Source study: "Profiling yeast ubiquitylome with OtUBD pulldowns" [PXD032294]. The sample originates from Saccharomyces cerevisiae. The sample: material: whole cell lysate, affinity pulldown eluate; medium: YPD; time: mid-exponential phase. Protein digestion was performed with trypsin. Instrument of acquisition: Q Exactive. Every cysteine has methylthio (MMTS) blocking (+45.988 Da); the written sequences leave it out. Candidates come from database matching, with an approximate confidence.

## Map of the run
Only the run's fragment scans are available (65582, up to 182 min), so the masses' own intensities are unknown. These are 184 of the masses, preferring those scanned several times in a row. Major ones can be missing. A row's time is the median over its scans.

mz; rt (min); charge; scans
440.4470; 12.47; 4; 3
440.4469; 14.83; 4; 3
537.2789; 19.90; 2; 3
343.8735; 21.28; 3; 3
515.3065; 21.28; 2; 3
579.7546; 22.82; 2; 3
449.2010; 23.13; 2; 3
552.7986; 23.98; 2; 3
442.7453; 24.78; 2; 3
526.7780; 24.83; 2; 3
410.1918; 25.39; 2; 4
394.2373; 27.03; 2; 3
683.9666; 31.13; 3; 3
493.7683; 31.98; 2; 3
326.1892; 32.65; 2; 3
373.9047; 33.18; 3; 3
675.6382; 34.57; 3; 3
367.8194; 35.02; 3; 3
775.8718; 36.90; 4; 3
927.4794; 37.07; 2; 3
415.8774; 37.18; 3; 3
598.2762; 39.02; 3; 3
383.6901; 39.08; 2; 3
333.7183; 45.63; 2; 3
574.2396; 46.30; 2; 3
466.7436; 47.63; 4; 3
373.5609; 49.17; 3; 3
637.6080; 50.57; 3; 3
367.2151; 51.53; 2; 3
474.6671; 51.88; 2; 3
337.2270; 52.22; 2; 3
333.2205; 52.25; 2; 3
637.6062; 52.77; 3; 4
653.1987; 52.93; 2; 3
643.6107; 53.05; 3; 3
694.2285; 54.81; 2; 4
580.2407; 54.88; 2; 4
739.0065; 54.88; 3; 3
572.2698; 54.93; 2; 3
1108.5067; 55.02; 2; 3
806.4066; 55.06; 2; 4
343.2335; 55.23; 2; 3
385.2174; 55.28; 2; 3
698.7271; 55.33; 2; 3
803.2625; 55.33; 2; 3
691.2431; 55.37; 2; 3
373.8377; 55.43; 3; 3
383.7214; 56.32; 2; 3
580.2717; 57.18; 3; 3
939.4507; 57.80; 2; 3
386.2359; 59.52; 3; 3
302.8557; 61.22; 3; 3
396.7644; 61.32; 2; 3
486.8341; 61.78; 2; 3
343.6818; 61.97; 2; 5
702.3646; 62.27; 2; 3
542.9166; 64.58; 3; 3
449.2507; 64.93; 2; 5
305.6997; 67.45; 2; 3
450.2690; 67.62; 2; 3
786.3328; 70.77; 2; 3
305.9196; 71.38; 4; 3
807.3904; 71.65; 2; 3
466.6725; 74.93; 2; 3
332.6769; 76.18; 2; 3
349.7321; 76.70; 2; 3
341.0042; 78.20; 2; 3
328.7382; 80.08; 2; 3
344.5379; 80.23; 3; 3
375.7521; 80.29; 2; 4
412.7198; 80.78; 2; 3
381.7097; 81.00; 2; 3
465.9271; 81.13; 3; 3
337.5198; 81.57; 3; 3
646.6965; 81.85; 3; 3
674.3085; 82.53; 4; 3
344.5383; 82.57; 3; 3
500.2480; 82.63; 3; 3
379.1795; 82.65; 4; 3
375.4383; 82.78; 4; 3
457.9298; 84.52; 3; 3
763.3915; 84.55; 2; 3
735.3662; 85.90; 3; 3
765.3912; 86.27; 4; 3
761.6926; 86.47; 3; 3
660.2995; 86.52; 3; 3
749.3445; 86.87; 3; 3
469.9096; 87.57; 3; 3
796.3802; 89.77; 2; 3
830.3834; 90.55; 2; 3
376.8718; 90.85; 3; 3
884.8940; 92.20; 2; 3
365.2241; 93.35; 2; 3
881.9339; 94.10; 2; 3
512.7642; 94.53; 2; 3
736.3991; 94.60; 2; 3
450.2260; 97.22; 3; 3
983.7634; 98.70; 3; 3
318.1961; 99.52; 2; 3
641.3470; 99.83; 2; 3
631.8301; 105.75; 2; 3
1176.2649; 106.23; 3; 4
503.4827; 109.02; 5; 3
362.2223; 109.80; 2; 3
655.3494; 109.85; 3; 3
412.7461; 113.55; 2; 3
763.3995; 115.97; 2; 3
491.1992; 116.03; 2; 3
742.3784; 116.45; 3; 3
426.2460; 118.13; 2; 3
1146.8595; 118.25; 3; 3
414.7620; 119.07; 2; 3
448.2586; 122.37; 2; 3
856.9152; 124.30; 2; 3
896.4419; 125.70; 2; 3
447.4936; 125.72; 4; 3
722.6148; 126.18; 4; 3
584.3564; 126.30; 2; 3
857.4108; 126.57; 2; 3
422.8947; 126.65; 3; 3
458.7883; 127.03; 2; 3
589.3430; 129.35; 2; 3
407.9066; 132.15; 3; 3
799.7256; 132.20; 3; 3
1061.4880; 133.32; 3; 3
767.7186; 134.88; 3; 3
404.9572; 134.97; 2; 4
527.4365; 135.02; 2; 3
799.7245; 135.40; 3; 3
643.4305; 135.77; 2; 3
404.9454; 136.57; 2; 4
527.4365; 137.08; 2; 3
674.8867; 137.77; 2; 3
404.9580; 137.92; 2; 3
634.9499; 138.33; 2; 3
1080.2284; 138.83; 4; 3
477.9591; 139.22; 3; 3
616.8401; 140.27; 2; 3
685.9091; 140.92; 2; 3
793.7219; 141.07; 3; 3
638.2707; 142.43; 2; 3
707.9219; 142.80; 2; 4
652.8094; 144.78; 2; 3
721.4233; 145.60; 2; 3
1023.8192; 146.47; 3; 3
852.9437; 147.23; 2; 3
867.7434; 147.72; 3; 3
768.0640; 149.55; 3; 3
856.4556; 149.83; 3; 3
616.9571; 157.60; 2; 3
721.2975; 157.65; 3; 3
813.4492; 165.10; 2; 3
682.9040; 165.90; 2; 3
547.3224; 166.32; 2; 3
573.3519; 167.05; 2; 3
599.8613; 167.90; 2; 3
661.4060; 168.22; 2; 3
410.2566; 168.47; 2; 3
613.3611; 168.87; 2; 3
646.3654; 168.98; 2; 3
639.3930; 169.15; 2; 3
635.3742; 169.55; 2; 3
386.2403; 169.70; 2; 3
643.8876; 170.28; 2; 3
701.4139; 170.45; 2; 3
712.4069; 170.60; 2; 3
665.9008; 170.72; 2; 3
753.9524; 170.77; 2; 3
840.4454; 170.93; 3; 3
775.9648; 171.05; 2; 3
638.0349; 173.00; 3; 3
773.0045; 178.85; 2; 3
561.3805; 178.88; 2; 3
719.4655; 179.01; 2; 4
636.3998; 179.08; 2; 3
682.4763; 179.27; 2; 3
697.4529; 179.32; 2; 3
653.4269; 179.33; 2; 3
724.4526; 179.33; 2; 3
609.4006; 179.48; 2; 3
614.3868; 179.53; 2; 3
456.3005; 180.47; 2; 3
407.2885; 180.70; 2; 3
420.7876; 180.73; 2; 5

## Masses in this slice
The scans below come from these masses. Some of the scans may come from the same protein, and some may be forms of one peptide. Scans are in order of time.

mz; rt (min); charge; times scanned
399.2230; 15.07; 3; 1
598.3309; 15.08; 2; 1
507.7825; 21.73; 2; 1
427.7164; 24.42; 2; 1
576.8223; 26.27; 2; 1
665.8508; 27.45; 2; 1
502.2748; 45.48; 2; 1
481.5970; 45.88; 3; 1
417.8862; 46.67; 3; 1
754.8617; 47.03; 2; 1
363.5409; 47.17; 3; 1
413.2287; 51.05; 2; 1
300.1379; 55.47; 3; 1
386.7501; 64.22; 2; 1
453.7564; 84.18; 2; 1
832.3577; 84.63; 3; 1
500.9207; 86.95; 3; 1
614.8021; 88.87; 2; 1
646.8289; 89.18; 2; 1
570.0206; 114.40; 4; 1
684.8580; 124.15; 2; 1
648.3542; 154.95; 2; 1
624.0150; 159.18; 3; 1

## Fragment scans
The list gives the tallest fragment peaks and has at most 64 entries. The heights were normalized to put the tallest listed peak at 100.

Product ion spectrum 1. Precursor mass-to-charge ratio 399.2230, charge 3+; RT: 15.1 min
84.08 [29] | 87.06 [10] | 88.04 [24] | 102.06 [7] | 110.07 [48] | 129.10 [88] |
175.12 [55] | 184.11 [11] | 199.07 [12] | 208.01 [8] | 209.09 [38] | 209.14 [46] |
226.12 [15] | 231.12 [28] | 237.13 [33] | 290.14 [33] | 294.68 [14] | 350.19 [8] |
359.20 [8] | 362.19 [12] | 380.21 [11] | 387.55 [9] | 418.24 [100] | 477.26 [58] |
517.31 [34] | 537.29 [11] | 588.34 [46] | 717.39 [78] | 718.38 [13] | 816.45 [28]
Peak annotations:
mz,ion
175.12,y1
290.14,y2
418.24,y3
517.31,y4
588.34,y5
294.68,y5++
717.39,y6
359.20,y6++
816.45,y7
477.26,y8++
380.21,b3
350.19,y6-H2O++
226.12,b2-NH3
362.19,b3-H2O
87.06,a1
209.14,int. HV-CO
237.13,int. HV
84.08,imm. K-NH3
88.04,imm. D
102.06,imm. E
110.07,imm. H
Candidate: NKHVEAVKDR (prob. 99%)
From: ATP synthase subunit 4, mitochondrial (ATP4, P05626)

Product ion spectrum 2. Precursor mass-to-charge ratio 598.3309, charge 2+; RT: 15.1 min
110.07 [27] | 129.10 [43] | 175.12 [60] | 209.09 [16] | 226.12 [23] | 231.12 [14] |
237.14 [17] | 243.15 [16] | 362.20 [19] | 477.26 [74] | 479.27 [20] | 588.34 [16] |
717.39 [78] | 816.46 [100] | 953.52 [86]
Same neutral mass as scan 1, at another charge and at about the same time. The peaks in common include that scan's y1, y5, y6, y7 and y8++.
Peak annotations:
mz,ion
175.12,y1
588.34,y5
717.39,y6
816.46,y7
953.52,y8
477.26,y8++
243.15,b2
479.27,b4
226.12,b2-NH3
362.20,b3-H2O
237.14,int. HV
110.07,imm. H
Candidate: NKHVEAVKDR (prob. 99%)
From: ATP synthase subunit 4, mitochondrial (ATP4, P05626)

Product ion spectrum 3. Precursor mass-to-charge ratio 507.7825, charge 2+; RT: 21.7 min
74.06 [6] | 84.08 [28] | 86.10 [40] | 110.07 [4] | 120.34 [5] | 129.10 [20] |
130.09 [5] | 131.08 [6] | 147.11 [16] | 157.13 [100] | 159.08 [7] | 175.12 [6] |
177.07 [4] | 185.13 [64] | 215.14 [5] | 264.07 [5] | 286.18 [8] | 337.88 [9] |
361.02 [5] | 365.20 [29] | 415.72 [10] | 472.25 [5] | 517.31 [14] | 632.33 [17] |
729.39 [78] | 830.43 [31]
Peak annotations:
mz,ion
147.11,y1
517.31,y3
632.33,y4
729.39,y5
365.20,y5++
830.43,y6
415.72,y6++
185.13,b2
286.18,b3
129.10,y1-H2O
130.09,y1-NH3
157.13,a2
215.14,int. IT
74.06,imm. T
84.08,imm. K-NH3
86.10,imm. L/I
Candidate: AITPDK(+114.04)QK (prob. 90%)
From: Uncharacterized protein YBR126W-A (YBR126W-A, Q8TGU7)

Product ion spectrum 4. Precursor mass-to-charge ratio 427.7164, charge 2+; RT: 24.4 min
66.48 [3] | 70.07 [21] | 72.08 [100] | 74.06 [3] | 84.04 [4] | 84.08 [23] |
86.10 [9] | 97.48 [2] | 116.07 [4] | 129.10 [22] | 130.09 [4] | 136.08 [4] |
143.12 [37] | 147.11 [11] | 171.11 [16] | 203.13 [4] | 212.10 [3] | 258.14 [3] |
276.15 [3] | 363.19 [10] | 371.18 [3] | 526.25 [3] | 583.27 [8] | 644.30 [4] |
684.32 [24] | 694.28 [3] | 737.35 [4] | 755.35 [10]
Peak annotations:
mz,ion
147.11,y1
276.15,y2
363.19,y3
526.25,y4
583.27,y5
684.32,y6
755.35,y7
171.11,b2
129.10,y1-H2O
130.09,y1-NH3
258.14,y2-H2O
737.35,y7-H2O
143.12,a2
72.08,imm. V
74.06,imm. T
84.04,imm. E-H2O
84.08,imm. K-NH3
136.08,imm. Y
Candidate: VATGYSEK (prob. 99%)
From: Dolichyl-phosphate-mannose--protein mannosyltransferase 3 (PMT3, P47190)

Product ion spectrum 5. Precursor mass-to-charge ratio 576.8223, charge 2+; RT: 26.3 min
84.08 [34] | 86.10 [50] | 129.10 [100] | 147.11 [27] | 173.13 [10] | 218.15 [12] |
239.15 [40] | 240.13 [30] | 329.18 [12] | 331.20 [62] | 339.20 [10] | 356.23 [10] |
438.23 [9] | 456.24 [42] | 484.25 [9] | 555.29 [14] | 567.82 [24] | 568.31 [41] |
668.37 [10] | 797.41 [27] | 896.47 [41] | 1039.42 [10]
Peak annotations:
mz,ion
147.11,y1
218.15,y2
484.25,y4
555.29,y5
668.37,y6
797.41,y7
896.47,y8
356.23,b3
129.10,y1-H2O
329.18,y3-H2O
239.15,b2-H2O
240.13,b2-NH3
339.20,b3-NH3
567.82,precursor-H2O++
568.31,precursor-NH3++
84.08,imm. K-NH3
86.10,imm. L/I
Candidate: QKVELAHEAK (prob. 99%)
From: ATP synthase subunit 4, mitochondrial (ATP4, P05626)

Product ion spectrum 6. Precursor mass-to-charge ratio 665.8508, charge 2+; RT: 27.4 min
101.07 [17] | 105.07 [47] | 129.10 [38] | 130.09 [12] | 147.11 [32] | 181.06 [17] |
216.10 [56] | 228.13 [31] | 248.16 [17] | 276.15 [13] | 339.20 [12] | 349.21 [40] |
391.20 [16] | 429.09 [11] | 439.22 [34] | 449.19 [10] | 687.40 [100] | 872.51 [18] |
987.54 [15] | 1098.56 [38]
Peak annotations:
mz,ion
147.11,y1
248.16,y2
349.21,y3
687.40,y6
872.51,y8
987.54,y9
216.10,b2
129.10,y1-H2O
130.09,y1-NH3
339.20,int. PQI
101.07,imm. Q
Candidate: SQQDGKPQITTK (prob. 99%)
From: Bud site selection protein RAX1 (RAX1, Q08760)

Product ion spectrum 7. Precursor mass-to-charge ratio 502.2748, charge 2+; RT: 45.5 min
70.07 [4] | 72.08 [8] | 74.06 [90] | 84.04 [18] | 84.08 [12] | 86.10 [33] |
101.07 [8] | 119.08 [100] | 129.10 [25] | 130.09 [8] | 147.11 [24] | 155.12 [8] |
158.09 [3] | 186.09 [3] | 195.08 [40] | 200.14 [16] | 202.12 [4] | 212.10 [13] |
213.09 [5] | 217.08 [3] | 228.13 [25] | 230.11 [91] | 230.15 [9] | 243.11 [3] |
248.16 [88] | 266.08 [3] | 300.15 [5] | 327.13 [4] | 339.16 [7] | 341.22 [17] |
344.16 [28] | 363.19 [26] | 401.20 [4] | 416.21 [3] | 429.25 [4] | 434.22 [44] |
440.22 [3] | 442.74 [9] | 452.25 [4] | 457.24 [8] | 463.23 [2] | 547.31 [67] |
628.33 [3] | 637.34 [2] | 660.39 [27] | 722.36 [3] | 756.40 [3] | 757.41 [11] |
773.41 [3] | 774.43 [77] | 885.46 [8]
Peak annotations:
mz,ion
147.11,y1
248.16,y2
363.19,y3
434.22,y4
547.31,y5
660.39,y6
774.43,y7
230.11,b2
344.16,b3
457.24,b4
129.10,y1-H2O
130.09,y1-NH3
230.15,y2-H2O
416.21,y4-H2O
757.41,y7-NH3
885.46,y8-NH3
442.74,y8-H2O++
212.10,b2-H2O
213.09,b2-NH3
327.13,b3-NH3
440.22,b4-NH3
74.06,a1
202.12,a2
429.25,a4
200.14,int. NI-CO
217.08,int. DT
228.13,int. NI
243.11,int. QN
300.15,int. IAD
341.22,int. NII
401.20,int. IADT
84.04,imm. Q-NH3
84.08,imm. K-NH3
86.10,imm. L/I
101.07,imm. Q
Candidate: TQNIIADTK (prob. 99%)
From: Aminopeptidase Y (APE3, P37302)

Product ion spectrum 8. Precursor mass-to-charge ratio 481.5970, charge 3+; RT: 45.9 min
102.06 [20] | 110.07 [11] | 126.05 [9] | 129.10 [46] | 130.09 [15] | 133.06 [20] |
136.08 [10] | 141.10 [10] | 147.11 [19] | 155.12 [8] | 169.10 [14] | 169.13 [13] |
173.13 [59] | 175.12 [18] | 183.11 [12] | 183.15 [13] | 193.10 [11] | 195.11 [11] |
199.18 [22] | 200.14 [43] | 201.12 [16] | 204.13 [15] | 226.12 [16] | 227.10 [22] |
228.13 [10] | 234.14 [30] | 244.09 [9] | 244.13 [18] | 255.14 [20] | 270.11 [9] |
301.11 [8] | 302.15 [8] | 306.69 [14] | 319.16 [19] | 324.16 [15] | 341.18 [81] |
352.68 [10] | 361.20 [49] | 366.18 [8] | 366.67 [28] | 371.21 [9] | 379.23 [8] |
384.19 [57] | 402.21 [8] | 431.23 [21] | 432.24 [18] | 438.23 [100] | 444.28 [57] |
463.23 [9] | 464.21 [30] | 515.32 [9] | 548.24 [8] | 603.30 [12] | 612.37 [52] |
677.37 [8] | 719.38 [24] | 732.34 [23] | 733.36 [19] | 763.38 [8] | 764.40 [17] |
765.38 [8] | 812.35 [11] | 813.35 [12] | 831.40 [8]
Peak annotations:
mz,ion
147.11,y1
234.14,y2
444.28,y4
515.32,y5
612.37,y6
306.69,y6++
228.13,b2
603.30,b5
302.15,b5++
732.34,b6
366.67,b6++
831.40,b7
129.10,y1-H2O
130.09,y1-NH3
200.14,a2
366.18,int. HEV
379.23,int. PAPI
463.23,int. HEVP
102.06,imm. E
110.07,imm. H
Candidate: NLHTHEVPAPISK (prob. 99%)
From: Dolichyl-phosphate-mannose--protein mannosyltransferase 3 (PMT3, P47190)

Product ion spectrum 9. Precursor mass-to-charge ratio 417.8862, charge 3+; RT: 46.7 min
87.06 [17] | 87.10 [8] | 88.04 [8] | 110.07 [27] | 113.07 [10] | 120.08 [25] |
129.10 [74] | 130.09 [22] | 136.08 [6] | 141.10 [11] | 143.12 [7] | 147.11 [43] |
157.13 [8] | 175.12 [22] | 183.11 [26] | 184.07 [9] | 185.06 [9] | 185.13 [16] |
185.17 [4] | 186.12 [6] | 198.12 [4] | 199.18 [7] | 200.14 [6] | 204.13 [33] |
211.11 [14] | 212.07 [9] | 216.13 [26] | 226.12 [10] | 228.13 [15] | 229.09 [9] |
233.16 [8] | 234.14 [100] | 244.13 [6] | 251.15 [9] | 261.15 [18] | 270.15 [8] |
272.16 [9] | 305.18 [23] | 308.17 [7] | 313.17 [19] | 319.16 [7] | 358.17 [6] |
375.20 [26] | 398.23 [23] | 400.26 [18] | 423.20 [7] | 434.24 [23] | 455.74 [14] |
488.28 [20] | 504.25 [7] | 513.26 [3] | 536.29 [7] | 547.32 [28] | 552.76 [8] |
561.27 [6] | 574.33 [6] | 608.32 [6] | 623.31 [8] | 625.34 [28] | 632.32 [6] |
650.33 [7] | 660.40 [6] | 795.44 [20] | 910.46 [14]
Peak annotations: none made
Candidate: unknown

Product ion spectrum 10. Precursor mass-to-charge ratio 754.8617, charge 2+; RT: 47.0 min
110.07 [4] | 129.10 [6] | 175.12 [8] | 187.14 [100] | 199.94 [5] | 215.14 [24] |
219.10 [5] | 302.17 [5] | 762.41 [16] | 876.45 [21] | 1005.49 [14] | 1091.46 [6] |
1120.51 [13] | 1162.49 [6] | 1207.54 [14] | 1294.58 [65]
Peak annotations:
mz,ion
175.12,y1
762.41,y7
876.45,y8
1005.49,y9
1120.51,y10
1207.54,y11
1294.58,y12
215.14,b2
302.17,b3
187.14,a2
Candidate: TISSDENSNSSVIR (prob. 99%)
From: Uncharacterized protein IRC8 (IRC8, P47046)

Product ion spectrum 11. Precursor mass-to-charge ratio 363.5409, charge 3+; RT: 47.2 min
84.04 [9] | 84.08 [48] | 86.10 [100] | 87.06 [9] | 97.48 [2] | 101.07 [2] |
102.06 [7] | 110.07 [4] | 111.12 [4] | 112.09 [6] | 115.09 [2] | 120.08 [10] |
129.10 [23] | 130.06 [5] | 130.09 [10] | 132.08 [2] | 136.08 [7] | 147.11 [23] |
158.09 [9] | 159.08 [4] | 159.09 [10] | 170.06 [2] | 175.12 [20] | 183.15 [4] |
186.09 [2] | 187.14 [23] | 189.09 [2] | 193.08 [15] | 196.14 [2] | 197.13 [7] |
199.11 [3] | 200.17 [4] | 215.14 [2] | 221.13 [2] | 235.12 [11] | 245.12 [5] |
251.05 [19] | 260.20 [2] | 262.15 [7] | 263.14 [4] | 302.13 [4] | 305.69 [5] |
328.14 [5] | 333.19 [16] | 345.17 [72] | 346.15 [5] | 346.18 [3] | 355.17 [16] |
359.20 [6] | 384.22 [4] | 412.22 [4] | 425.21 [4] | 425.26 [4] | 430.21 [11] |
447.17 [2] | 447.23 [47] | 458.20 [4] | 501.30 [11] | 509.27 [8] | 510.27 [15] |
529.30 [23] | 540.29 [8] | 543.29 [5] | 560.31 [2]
Peak annotations:
mz,ion
175.12,y1
262.15,y2
333.19,y3
447.23,y4
560.31,y5
529.30,b5
158.09,y1-NH3
245.12,y2-NH3
543.29,y5-NH3
412.22,b4-H2O
200.17,a2
501.30,a5
302.13,int. VSD
84.08,imm. K-NH3
86.10,imm. L/I
87.06,imm. N
112.09,imm. R-NH3
Candidate: KVSDVLNASR (prob. 99%)
From: ATP synthase subunit 4, mitochondrial (ATP4, P05626)

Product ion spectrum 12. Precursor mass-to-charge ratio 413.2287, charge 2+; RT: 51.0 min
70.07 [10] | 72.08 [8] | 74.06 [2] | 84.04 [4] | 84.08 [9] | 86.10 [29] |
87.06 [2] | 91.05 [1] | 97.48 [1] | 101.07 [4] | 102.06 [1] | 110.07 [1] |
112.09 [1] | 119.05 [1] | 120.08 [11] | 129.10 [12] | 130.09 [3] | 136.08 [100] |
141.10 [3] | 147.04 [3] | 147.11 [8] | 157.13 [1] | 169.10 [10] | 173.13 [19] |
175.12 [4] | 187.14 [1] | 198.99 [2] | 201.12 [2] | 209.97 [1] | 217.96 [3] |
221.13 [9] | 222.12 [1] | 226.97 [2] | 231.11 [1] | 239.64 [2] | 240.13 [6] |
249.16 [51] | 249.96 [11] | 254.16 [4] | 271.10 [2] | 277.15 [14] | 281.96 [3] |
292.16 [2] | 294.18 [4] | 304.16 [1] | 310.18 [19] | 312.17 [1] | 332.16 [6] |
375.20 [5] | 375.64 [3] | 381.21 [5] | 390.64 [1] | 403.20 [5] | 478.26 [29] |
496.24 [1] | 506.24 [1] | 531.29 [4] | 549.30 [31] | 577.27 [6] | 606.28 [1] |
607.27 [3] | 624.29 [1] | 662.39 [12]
Peak annotations:
mz,ion
147.11,y1
310.18,y2
381.21,y3
478.26,y4
239.64,y4++
549.30,y5
662.39,y6
277.15,b2
129.10,y1-H2O
130.09,y1-NH3
292.16,y2-H2O
249.16,a2
141.10,int. AP-CO
169.10,int. AP
240.13,int. APA
332.16,int. PAY
403.20,int. APAY
70.07,imm. P
84.08,imm. K-NH3
86.10,imm. L/I
136.08,imm. Y
Candidate: YLAPAYK (prob. 99%)
From: ATP synthase subunit 4, mitochondrial (ATP4, P05626)

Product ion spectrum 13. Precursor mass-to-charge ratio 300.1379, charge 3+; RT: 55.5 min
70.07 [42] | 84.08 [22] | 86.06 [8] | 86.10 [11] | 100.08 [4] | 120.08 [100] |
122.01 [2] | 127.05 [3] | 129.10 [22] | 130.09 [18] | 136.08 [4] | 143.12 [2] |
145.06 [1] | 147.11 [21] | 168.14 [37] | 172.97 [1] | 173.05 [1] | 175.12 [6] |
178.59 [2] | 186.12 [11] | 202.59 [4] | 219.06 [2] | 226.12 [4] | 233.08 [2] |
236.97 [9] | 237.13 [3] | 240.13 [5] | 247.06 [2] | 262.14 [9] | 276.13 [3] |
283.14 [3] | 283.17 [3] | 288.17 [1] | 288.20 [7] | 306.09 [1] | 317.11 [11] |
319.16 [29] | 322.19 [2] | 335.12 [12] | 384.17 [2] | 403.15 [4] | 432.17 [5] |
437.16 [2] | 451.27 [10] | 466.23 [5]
Peak annotations:
mz,ion
147.11,y1
262.14,y2
319.16,y3
466.23,y4
186.12,b2
335.12,b3
432.17,b4
129.10,y1-H2O
130.09,y1-NH3
317.11,b3-H2O
145.06,int. GD-CO
173.05,int. GD
219.06,int. CP-CO
247.06,int. CP
70.07,imm. P
84.08,imm. K-NH3
120.08,imm. F
Candidate: GKCPFGDK isolated at M+1 (prob. 99%)
From: Aminopeptidase Y (APE3, P37302)

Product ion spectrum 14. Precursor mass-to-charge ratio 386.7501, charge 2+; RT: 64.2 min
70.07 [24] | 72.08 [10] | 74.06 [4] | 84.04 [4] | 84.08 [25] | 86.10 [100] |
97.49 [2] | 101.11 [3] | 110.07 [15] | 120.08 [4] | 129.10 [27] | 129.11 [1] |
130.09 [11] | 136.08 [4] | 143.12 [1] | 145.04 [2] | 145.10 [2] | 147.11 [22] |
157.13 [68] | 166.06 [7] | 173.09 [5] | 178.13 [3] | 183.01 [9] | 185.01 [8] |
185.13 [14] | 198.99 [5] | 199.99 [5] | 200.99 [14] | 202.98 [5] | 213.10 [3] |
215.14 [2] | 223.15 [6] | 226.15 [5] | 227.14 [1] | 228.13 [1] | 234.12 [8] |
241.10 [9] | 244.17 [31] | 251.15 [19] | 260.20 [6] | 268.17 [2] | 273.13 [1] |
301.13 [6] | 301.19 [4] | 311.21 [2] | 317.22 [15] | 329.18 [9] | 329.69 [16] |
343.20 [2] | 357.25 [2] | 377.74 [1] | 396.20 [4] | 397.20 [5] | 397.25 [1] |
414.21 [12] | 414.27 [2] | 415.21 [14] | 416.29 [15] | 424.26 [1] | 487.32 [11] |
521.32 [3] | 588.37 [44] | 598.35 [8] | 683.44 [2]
Peak annotations:
mz,ion
147.11,y1
260.20,y2
317.22,y3
416.29,y4
487.32,y5
244.17,y5++
588.37,y6
185.13,b2
129.10,y1-H2O
130.09,y1-NH3
683.44,y7-H2O
268.17,b3-H2O
157.13,a2
377.74,precursor-H2O++
145.10,int. TA-CO
173.09,int. TA
215.14,int. LT
228.13,int. AVG
329.18,int. TAVG
72.08,imm. V
74.06,imm. T
84.08,imm. K-NH3
86.10,imm. L/I
101.11,imm. K
Candidate: ALTAVGLK (prob. 99%)
From: Na(+)/H(+) antiporter (NHA1, Q99271)

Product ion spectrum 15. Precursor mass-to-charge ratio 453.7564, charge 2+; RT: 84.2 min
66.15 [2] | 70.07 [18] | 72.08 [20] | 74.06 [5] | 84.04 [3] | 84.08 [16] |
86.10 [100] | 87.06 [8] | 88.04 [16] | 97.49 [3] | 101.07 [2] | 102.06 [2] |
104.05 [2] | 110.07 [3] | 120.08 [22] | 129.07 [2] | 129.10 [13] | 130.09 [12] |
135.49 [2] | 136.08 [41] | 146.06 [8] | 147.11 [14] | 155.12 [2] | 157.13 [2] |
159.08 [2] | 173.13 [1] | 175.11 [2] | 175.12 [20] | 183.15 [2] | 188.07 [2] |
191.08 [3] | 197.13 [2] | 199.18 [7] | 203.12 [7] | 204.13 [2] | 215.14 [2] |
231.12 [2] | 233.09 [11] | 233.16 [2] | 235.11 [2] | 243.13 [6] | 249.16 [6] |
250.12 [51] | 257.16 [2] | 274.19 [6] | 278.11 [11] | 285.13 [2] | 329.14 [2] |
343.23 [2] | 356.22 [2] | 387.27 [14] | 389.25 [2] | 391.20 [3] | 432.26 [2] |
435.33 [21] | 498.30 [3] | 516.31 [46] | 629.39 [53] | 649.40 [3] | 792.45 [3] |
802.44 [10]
Peak annotations:
mz,ion
175.12,y1
274.19,y2
387.27,y3
516.31,y4
629.39,y5
792.45,y6
278.11,b2
391.20,b3
257.16,y2-NH3
498.30,y4-H2O
87.06,a1
250.12,a2
215.14,int. IE-CO
243.13,int. IE
356.22,int. IEL
72.08,imm. V
84.04,imm. E-H2O
86.10,imm. L/I
102.06,imm. E
136.08,imm. Y
Candidate: NYIELVR (prob. 99%)
From: Bud site selection protein RAX1 (RAX1, Q08760)

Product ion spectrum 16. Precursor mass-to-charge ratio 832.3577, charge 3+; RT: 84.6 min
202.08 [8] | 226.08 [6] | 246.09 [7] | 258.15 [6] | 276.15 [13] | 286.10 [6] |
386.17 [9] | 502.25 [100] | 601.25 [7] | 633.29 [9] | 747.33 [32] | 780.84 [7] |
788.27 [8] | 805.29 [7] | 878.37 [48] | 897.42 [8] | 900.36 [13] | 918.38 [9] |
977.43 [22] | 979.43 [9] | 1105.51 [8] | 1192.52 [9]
Peak annotations:
mz,ion
276.15,y2
502.25,y4
633.29,y5
747.33,y6
878.37,y7
977.43,y8
1105.51,y9
1192.52,y10
805.29,b8
918.38,b9
258.15,y2-H2O
780.84,y14-NH3++
286.10,b3-H2O
788.27,b8-NH3
900.36,b9-H2O
202.08,int. NS
246.09,int. MN
386.17,int. PSNS
601.25,int. PSNSSQ
Candidate: SSENSNADLPSNSSQVMNMPEEK (prob. 90%)
From: Low-affinity glucose transporter HXT3 (HXT3, P32466)

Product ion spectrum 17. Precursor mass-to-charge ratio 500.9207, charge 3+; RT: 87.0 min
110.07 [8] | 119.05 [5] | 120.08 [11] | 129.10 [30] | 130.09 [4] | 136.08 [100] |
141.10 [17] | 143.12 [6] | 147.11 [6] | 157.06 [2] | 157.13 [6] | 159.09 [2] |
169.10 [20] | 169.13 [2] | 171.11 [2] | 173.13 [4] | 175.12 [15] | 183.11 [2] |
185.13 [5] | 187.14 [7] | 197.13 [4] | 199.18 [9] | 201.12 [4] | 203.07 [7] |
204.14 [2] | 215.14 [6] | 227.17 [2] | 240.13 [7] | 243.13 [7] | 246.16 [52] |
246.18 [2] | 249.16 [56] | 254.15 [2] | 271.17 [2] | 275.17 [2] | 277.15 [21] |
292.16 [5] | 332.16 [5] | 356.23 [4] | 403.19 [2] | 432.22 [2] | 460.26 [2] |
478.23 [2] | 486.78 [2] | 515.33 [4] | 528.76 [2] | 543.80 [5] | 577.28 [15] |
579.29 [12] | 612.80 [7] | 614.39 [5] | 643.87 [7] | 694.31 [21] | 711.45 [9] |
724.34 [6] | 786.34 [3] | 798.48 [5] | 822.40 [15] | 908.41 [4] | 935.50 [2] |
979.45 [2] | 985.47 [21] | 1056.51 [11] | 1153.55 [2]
Against scan 12, the neutral mass is about 675.30 Da heavier. Recurring here: that scan's b2. Moved by the same mass, divided by the ion's charge: that scan's y1 to 822.40 (y7 here), y2 to 985.47 (y8 here), y3 to 1056.51 (y9 here), y4 to 1153.55 (y10 here), y4++ to 577.28 (y10++ here).
Peak annotations:
mz,ion
175.12,y1
246.16,y2
432.22,y4
579.29,y5
694.31,y6
822.40,y7
985.47,y8
1056.51,y9
528.76,y9++
1153.55,y10
577.28,y10++
612.80,y11++
277.15,b2
403.19,y7-NH3++
249.16,a2
141.10,int. AP-CO
157.13,int. LA-CO
169.10,int. AP
185.13,int. LA
240.13,int. APA
292.16,int. YK
332.16,int. PAY
478.23,int. AYKD
120.08,imm. F
136.08,imm. Y
Candidate: YLAPAYKDFADAR (prob. 99%)
From: ATP synthase subunit 4, mitochondrial (ATP4, P05626)

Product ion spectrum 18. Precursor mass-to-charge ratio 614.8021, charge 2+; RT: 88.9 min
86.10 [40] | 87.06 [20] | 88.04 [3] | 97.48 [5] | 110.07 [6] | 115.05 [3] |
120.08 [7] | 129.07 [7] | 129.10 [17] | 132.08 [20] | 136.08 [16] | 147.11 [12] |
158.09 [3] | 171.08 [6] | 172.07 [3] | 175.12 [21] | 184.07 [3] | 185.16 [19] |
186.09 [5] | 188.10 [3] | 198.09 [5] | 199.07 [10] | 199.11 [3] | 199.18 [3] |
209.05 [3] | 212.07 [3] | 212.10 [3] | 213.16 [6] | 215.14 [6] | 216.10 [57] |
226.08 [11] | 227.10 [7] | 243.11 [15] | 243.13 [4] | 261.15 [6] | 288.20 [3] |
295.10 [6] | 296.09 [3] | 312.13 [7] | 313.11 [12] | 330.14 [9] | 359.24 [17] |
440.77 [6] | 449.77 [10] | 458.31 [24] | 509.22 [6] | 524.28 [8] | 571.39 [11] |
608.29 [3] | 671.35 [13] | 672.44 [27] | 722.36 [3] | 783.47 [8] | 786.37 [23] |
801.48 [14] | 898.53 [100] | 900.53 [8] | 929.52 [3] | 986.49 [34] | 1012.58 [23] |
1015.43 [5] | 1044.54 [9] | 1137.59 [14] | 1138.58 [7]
Peak annotations:
mz,ion
175.12,y1
524.28,y4
671.35,y5
786.37,y6
986.49,y8
243.11,b2
330.14,b3
158.09,y1-NH3
226.08,b2-NH3
312.13,b3-H2O
313.11,b3-NH3
87.06,a1
86.10,imm. L/I
88.04,imm. D
120.08,imm. F
136.08,imm. Y
Candidate: NQSIDFSYVR (prob. 99%)
From: Uncharacterized protein IRC8 (IRC8, P47046)

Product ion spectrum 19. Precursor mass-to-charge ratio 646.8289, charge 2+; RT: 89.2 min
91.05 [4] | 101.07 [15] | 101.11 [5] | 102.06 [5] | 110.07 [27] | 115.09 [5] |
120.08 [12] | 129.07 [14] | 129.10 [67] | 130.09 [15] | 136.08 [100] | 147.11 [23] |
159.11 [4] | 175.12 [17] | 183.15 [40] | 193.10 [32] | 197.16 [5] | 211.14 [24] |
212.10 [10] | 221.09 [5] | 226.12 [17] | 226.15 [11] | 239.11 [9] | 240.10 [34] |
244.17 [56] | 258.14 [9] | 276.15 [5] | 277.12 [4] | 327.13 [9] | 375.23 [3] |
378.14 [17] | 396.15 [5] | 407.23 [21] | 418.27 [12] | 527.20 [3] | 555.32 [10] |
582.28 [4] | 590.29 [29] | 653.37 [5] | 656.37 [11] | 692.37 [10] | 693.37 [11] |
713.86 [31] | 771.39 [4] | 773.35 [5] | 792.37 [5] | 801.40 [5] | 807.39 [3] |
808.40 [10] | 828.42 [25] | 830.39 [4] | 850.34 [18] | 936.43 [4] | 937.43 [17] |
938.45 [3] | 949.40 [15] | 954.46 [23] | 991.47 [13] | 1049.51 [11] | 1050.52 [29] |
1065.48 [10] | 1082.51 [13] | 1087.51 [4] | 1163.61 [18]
Peak annotations:
mz,ion
147.11,y1
244.17,y2
407.23,y3
653.37,y5
954.46,y8
1082.51,y9
590.29,y10++
211.14,b2
129.10,y1-H2O
130.09,y1-NH3
226.15,y2-H2O
937.43,y8-NH3
1065.48,y9-NH3
183.15,a2
226.12,int. PQ
101.07,imm. Q
101.11,imm. K
102.06,imm. E
120.08,imm. F
136.08,imm. Y
Candidate: LPQGEDFVYPK (prob. 99%)
From: Dolichyl-phosphate-mannose--protein mannosyltransferase 3 (PMT3, P47190)

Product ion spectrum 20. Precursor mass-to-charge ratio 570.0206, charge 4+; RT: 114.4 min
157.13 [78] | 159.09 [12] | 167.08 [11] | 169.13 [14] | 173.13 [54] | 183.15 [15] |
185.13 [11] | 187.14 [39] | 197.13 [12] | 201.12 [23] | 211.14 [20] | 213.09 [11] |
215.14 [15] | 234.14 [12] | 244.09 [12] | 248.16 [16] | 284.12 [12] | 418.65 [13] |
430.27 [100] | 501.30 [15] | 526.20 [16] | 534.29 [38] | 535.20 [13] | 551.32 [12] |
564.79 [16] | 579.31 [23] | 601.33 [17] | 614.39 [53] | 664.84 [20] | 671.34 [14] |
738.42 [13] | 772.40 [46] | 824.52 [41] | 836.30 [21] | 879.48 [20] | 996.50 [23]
Peak annotations:
mz,ion
534.29,y5
671.34,y6
772.40,y7
564.79,y10++
664.84,y12++
535.20,b4
836.30,b6
418.65,b6++
201.12,y2-NH3
526.20,int. HSWD
159.09,imm. W
Candidate: YM(+15.99)HSWDLSLENLTHSQTAK (prob. 90%)
From: U3 small nucleolar RNA-associated protein 18 (UTP18, P40362)

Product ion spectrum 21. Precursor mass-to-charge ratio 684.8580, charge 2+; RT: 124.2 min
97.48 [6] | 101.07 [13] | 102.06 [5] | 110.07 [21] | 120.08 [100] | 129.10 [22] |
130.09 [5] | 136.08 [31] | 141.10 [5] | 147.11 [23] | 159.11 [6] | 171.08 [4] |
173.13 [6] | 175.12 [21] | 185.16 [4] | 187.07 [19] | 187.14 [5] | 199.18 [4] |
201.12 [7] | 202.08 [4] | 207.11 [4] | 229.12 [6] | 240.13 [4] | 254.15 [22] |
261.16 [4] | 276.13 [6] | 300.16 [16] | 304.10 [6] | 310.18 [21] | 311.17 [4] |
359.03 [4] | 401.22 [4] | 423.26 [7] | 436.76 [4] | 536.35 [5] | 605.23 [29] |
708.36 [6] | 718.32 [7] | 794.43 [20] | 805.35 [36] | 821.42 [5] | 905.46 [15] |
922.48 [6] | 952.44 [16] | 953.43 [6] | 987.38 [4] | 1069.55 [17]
Peak annotations:
mz,ion
147.11,y1
310.18,y2
423.26,y3
536.35,y4
794.43,y6
922.48,y7
1069.55,y8
187.07,b2
300.16,b3
129.10,y1-H2O
130.09,y1-NH3
905.46,y7-NH3
102.06,a1
261.16,int. IF
276.13,int. FQ
101.07,imm. Q
120.08,imm. F
136.08,imm. Y
Candidate: EGIFQEELIYK (prob. 99%)
From: 5-oxoprolinase (OXP1, P28273)

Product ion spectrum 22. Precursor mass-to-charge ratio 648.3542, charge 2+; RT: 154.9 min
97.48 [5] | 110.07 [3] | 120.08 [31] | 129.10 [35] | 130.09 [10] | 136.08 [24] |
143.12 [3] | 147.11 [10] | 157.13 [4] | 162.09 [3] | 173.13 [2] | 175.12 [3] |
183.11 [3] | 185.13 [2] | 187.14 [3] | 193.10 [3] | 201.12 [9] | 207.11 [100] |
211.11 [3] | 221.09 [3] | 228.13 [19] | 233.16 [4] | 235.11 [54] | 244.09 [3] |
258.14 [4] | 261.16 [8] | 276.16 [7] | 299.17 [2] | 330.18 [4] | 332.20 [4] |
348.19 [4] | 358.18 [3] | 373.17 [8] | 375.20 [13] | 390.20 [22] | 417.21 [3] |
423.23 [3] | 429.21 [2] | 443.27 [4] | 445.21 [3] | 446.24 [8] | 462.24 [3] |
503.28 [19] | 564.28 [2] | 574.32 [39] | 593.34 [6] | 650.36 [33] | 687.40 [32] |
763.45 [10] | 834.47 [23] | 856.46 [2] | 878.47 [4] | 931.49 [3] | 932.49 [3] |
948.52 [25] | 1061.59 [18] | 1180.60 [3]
Peak annotations:
mz,ion
147.11,y1
276.16,y2
390.20,y3
503.28,y4
574.32,y5
687.40,y6
834.47,y7
948.52,y8
1061.59,y9
235.11,b2
348.19,b3
462.24,b4
129.10,y1-H2O
130.09,y1-NH3
258.14,y2-H2O
373.17,y3-NH3
931.49,y8-NH3
330.18,b3-H2O
445.21,b4-NH3
207.11,a2
157.13,int. LA-CO
185.13,int. LA
228.13,int. LN
233.16,int. FL-CO
244.09,int. NE
261.16,int. FL
299.17,int. ALN
332.20,int. FLA
375.20,int. FLN
446.24,int. NFLA
120.08,imm. F
932.49,y8-NH3 isotope
Candidate: SFLNFLALNEK (prob. 99%)
From: Uncharacterized protein IRC8 (IRC8, P47046)

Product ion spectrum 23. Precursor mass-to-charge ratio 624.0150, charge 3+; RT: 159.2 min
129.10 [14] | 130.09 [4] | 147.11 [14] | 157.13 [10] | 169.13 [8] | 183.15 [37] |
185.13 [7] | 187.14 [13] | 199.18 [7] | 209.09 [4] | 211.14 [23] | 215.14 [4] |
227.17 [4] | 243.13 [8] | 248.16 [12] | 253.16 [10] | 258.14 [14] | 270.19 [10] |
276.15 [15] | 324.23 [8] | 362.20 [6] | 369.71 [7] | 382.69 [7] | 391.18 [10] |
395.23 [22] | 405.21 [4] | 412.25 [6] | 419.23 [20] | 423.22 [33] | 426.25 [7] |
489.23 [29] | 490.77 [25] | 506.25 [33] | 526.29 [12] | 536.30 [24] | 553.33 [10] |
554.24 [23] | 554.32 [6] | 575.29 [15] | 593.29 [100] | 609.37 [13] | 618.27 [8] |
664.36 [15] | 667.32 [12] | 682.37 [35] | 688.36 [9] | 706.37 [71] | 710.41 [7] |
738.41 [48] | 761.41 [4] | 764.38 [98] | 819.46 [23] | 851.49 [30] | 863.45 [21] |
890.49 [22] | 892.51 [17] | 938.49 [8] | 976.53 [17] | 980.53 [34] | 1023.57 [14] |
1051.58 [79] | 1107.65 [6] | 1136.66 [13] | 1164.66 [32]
Peak annotations:
mz,ion
147.11,y1
248.16,y2
362.20,y3
419.23,y4
506.25,y5
593.29,y6
706.37,y7
819.46,y8
890.49,y9
270.19,b2
609.37,b5
738.41,b6
369.71,b6++
851.49,b7
426.25,b7++
980.53,b8
490.77,b8++
1051.58,b9
526.29,b9++
1164.66,b10
129.10,y1-H2O
130.09,y1-NH3
489.23,y5-NH3
688.36,y7-H2O
253.16,b2-NH3
710.41,a6
1023.57,a9
1136.66,a10
157.13,int. AL-CO
183.15,int. PL-CO
185.13,int. AL
199.18,int. LL-CO
211.14,int. PL
215.14,int. LE-CO
227.17,int. LL
243.13,int. LE
Candidate: IRPLEELEALLSSGNTK (prob. 99%)
From: 3-hydroxy-3-methylglutaryl-coenzyme A reductase 1 (HMG1, P12683)

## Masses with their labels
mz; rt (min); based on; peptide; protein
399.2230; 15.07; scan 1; NKHVEAVKDR; ATP4
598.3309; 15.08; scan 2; NKHVEAVKDR; ATP4
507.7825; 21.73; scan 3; AITPDK(+114.04)QK; YBR126W-A
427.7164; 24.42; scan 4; VATGYSEK; PMT3
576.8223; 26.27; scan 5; QKVELAHEAK; ATP4
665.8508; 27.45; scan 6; SQQDGKPQITTK; RAX1
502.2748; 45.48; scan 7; TQNIIADTK; APE3
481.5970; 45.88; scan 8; NLHTHEVPAPISK; PMT3
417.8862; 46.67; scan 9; unknown; -
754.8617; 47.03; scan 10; TISSDENSNSSVIR; IRC8
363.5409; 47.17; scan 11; KVSDVLNASR; ATP4
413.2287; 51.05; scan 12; YLAPAYK; ATP4
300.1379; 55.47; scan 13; GKCPFGDK isolated at M+1; APE3
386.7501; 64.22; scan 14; ALTAVGLK; NHA1
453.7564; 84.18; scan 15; NYIELVR; RAX1
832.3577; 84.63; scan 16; SSENSNADLPSNSSQVMNMPEEK; HXT3
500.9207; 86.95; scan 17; YLAPAYKDFADAR; ATP4
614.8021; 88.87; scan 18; NQSIDFSYVR; IRC8
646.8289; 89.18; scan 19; LPQGEDFVYPK; PMT3
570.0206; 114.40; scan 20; YM(+15.99)HSWDLSLENLTHSQTAK; UTP18
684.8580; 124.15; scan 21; EGIFQEELIYK; OXP1
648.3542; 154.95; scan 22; SFLNFLALNEK; IRC8
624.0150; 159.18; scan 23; IRPLEELEALLSSGNTK; HMG1

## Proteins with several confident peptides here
- Scans 1, 2, 5, 11, 12 and 17: 5 peptides of ATP synthase subunit 4, mitochondrial (ATP4, P05626). These scans cover residues 107-119, 122-141 and 177-186 of its 244 residues.
- Scans 4, 8 and 19: 3 peptides of Dolichyl-phosphate-mannose--protein mannosyltransferase 3 (PMT3, P47190). These scans cover residues 5-12, 420-432 and 528-538 of its 753 residues.
- Scans 6 and 15: 2 peptides of Bud site selection protein RAX1 (RAX1, Q08760). These scans cover residues 71-77 and 167-178 of its 435 residues.
- Scans 7 and 13: 2 peptides of Aminopeptidase Y (APE3, P37302). These scans cover residues 211-218 and 293-301 of its 537 residues.
- Scans 10, 18 and 22: 3 peptides of Uncharacterized protein IRC8 (IRC8, P47046). These scans cover residues 218-231, 305-315 and 688-697 of its 822 residues.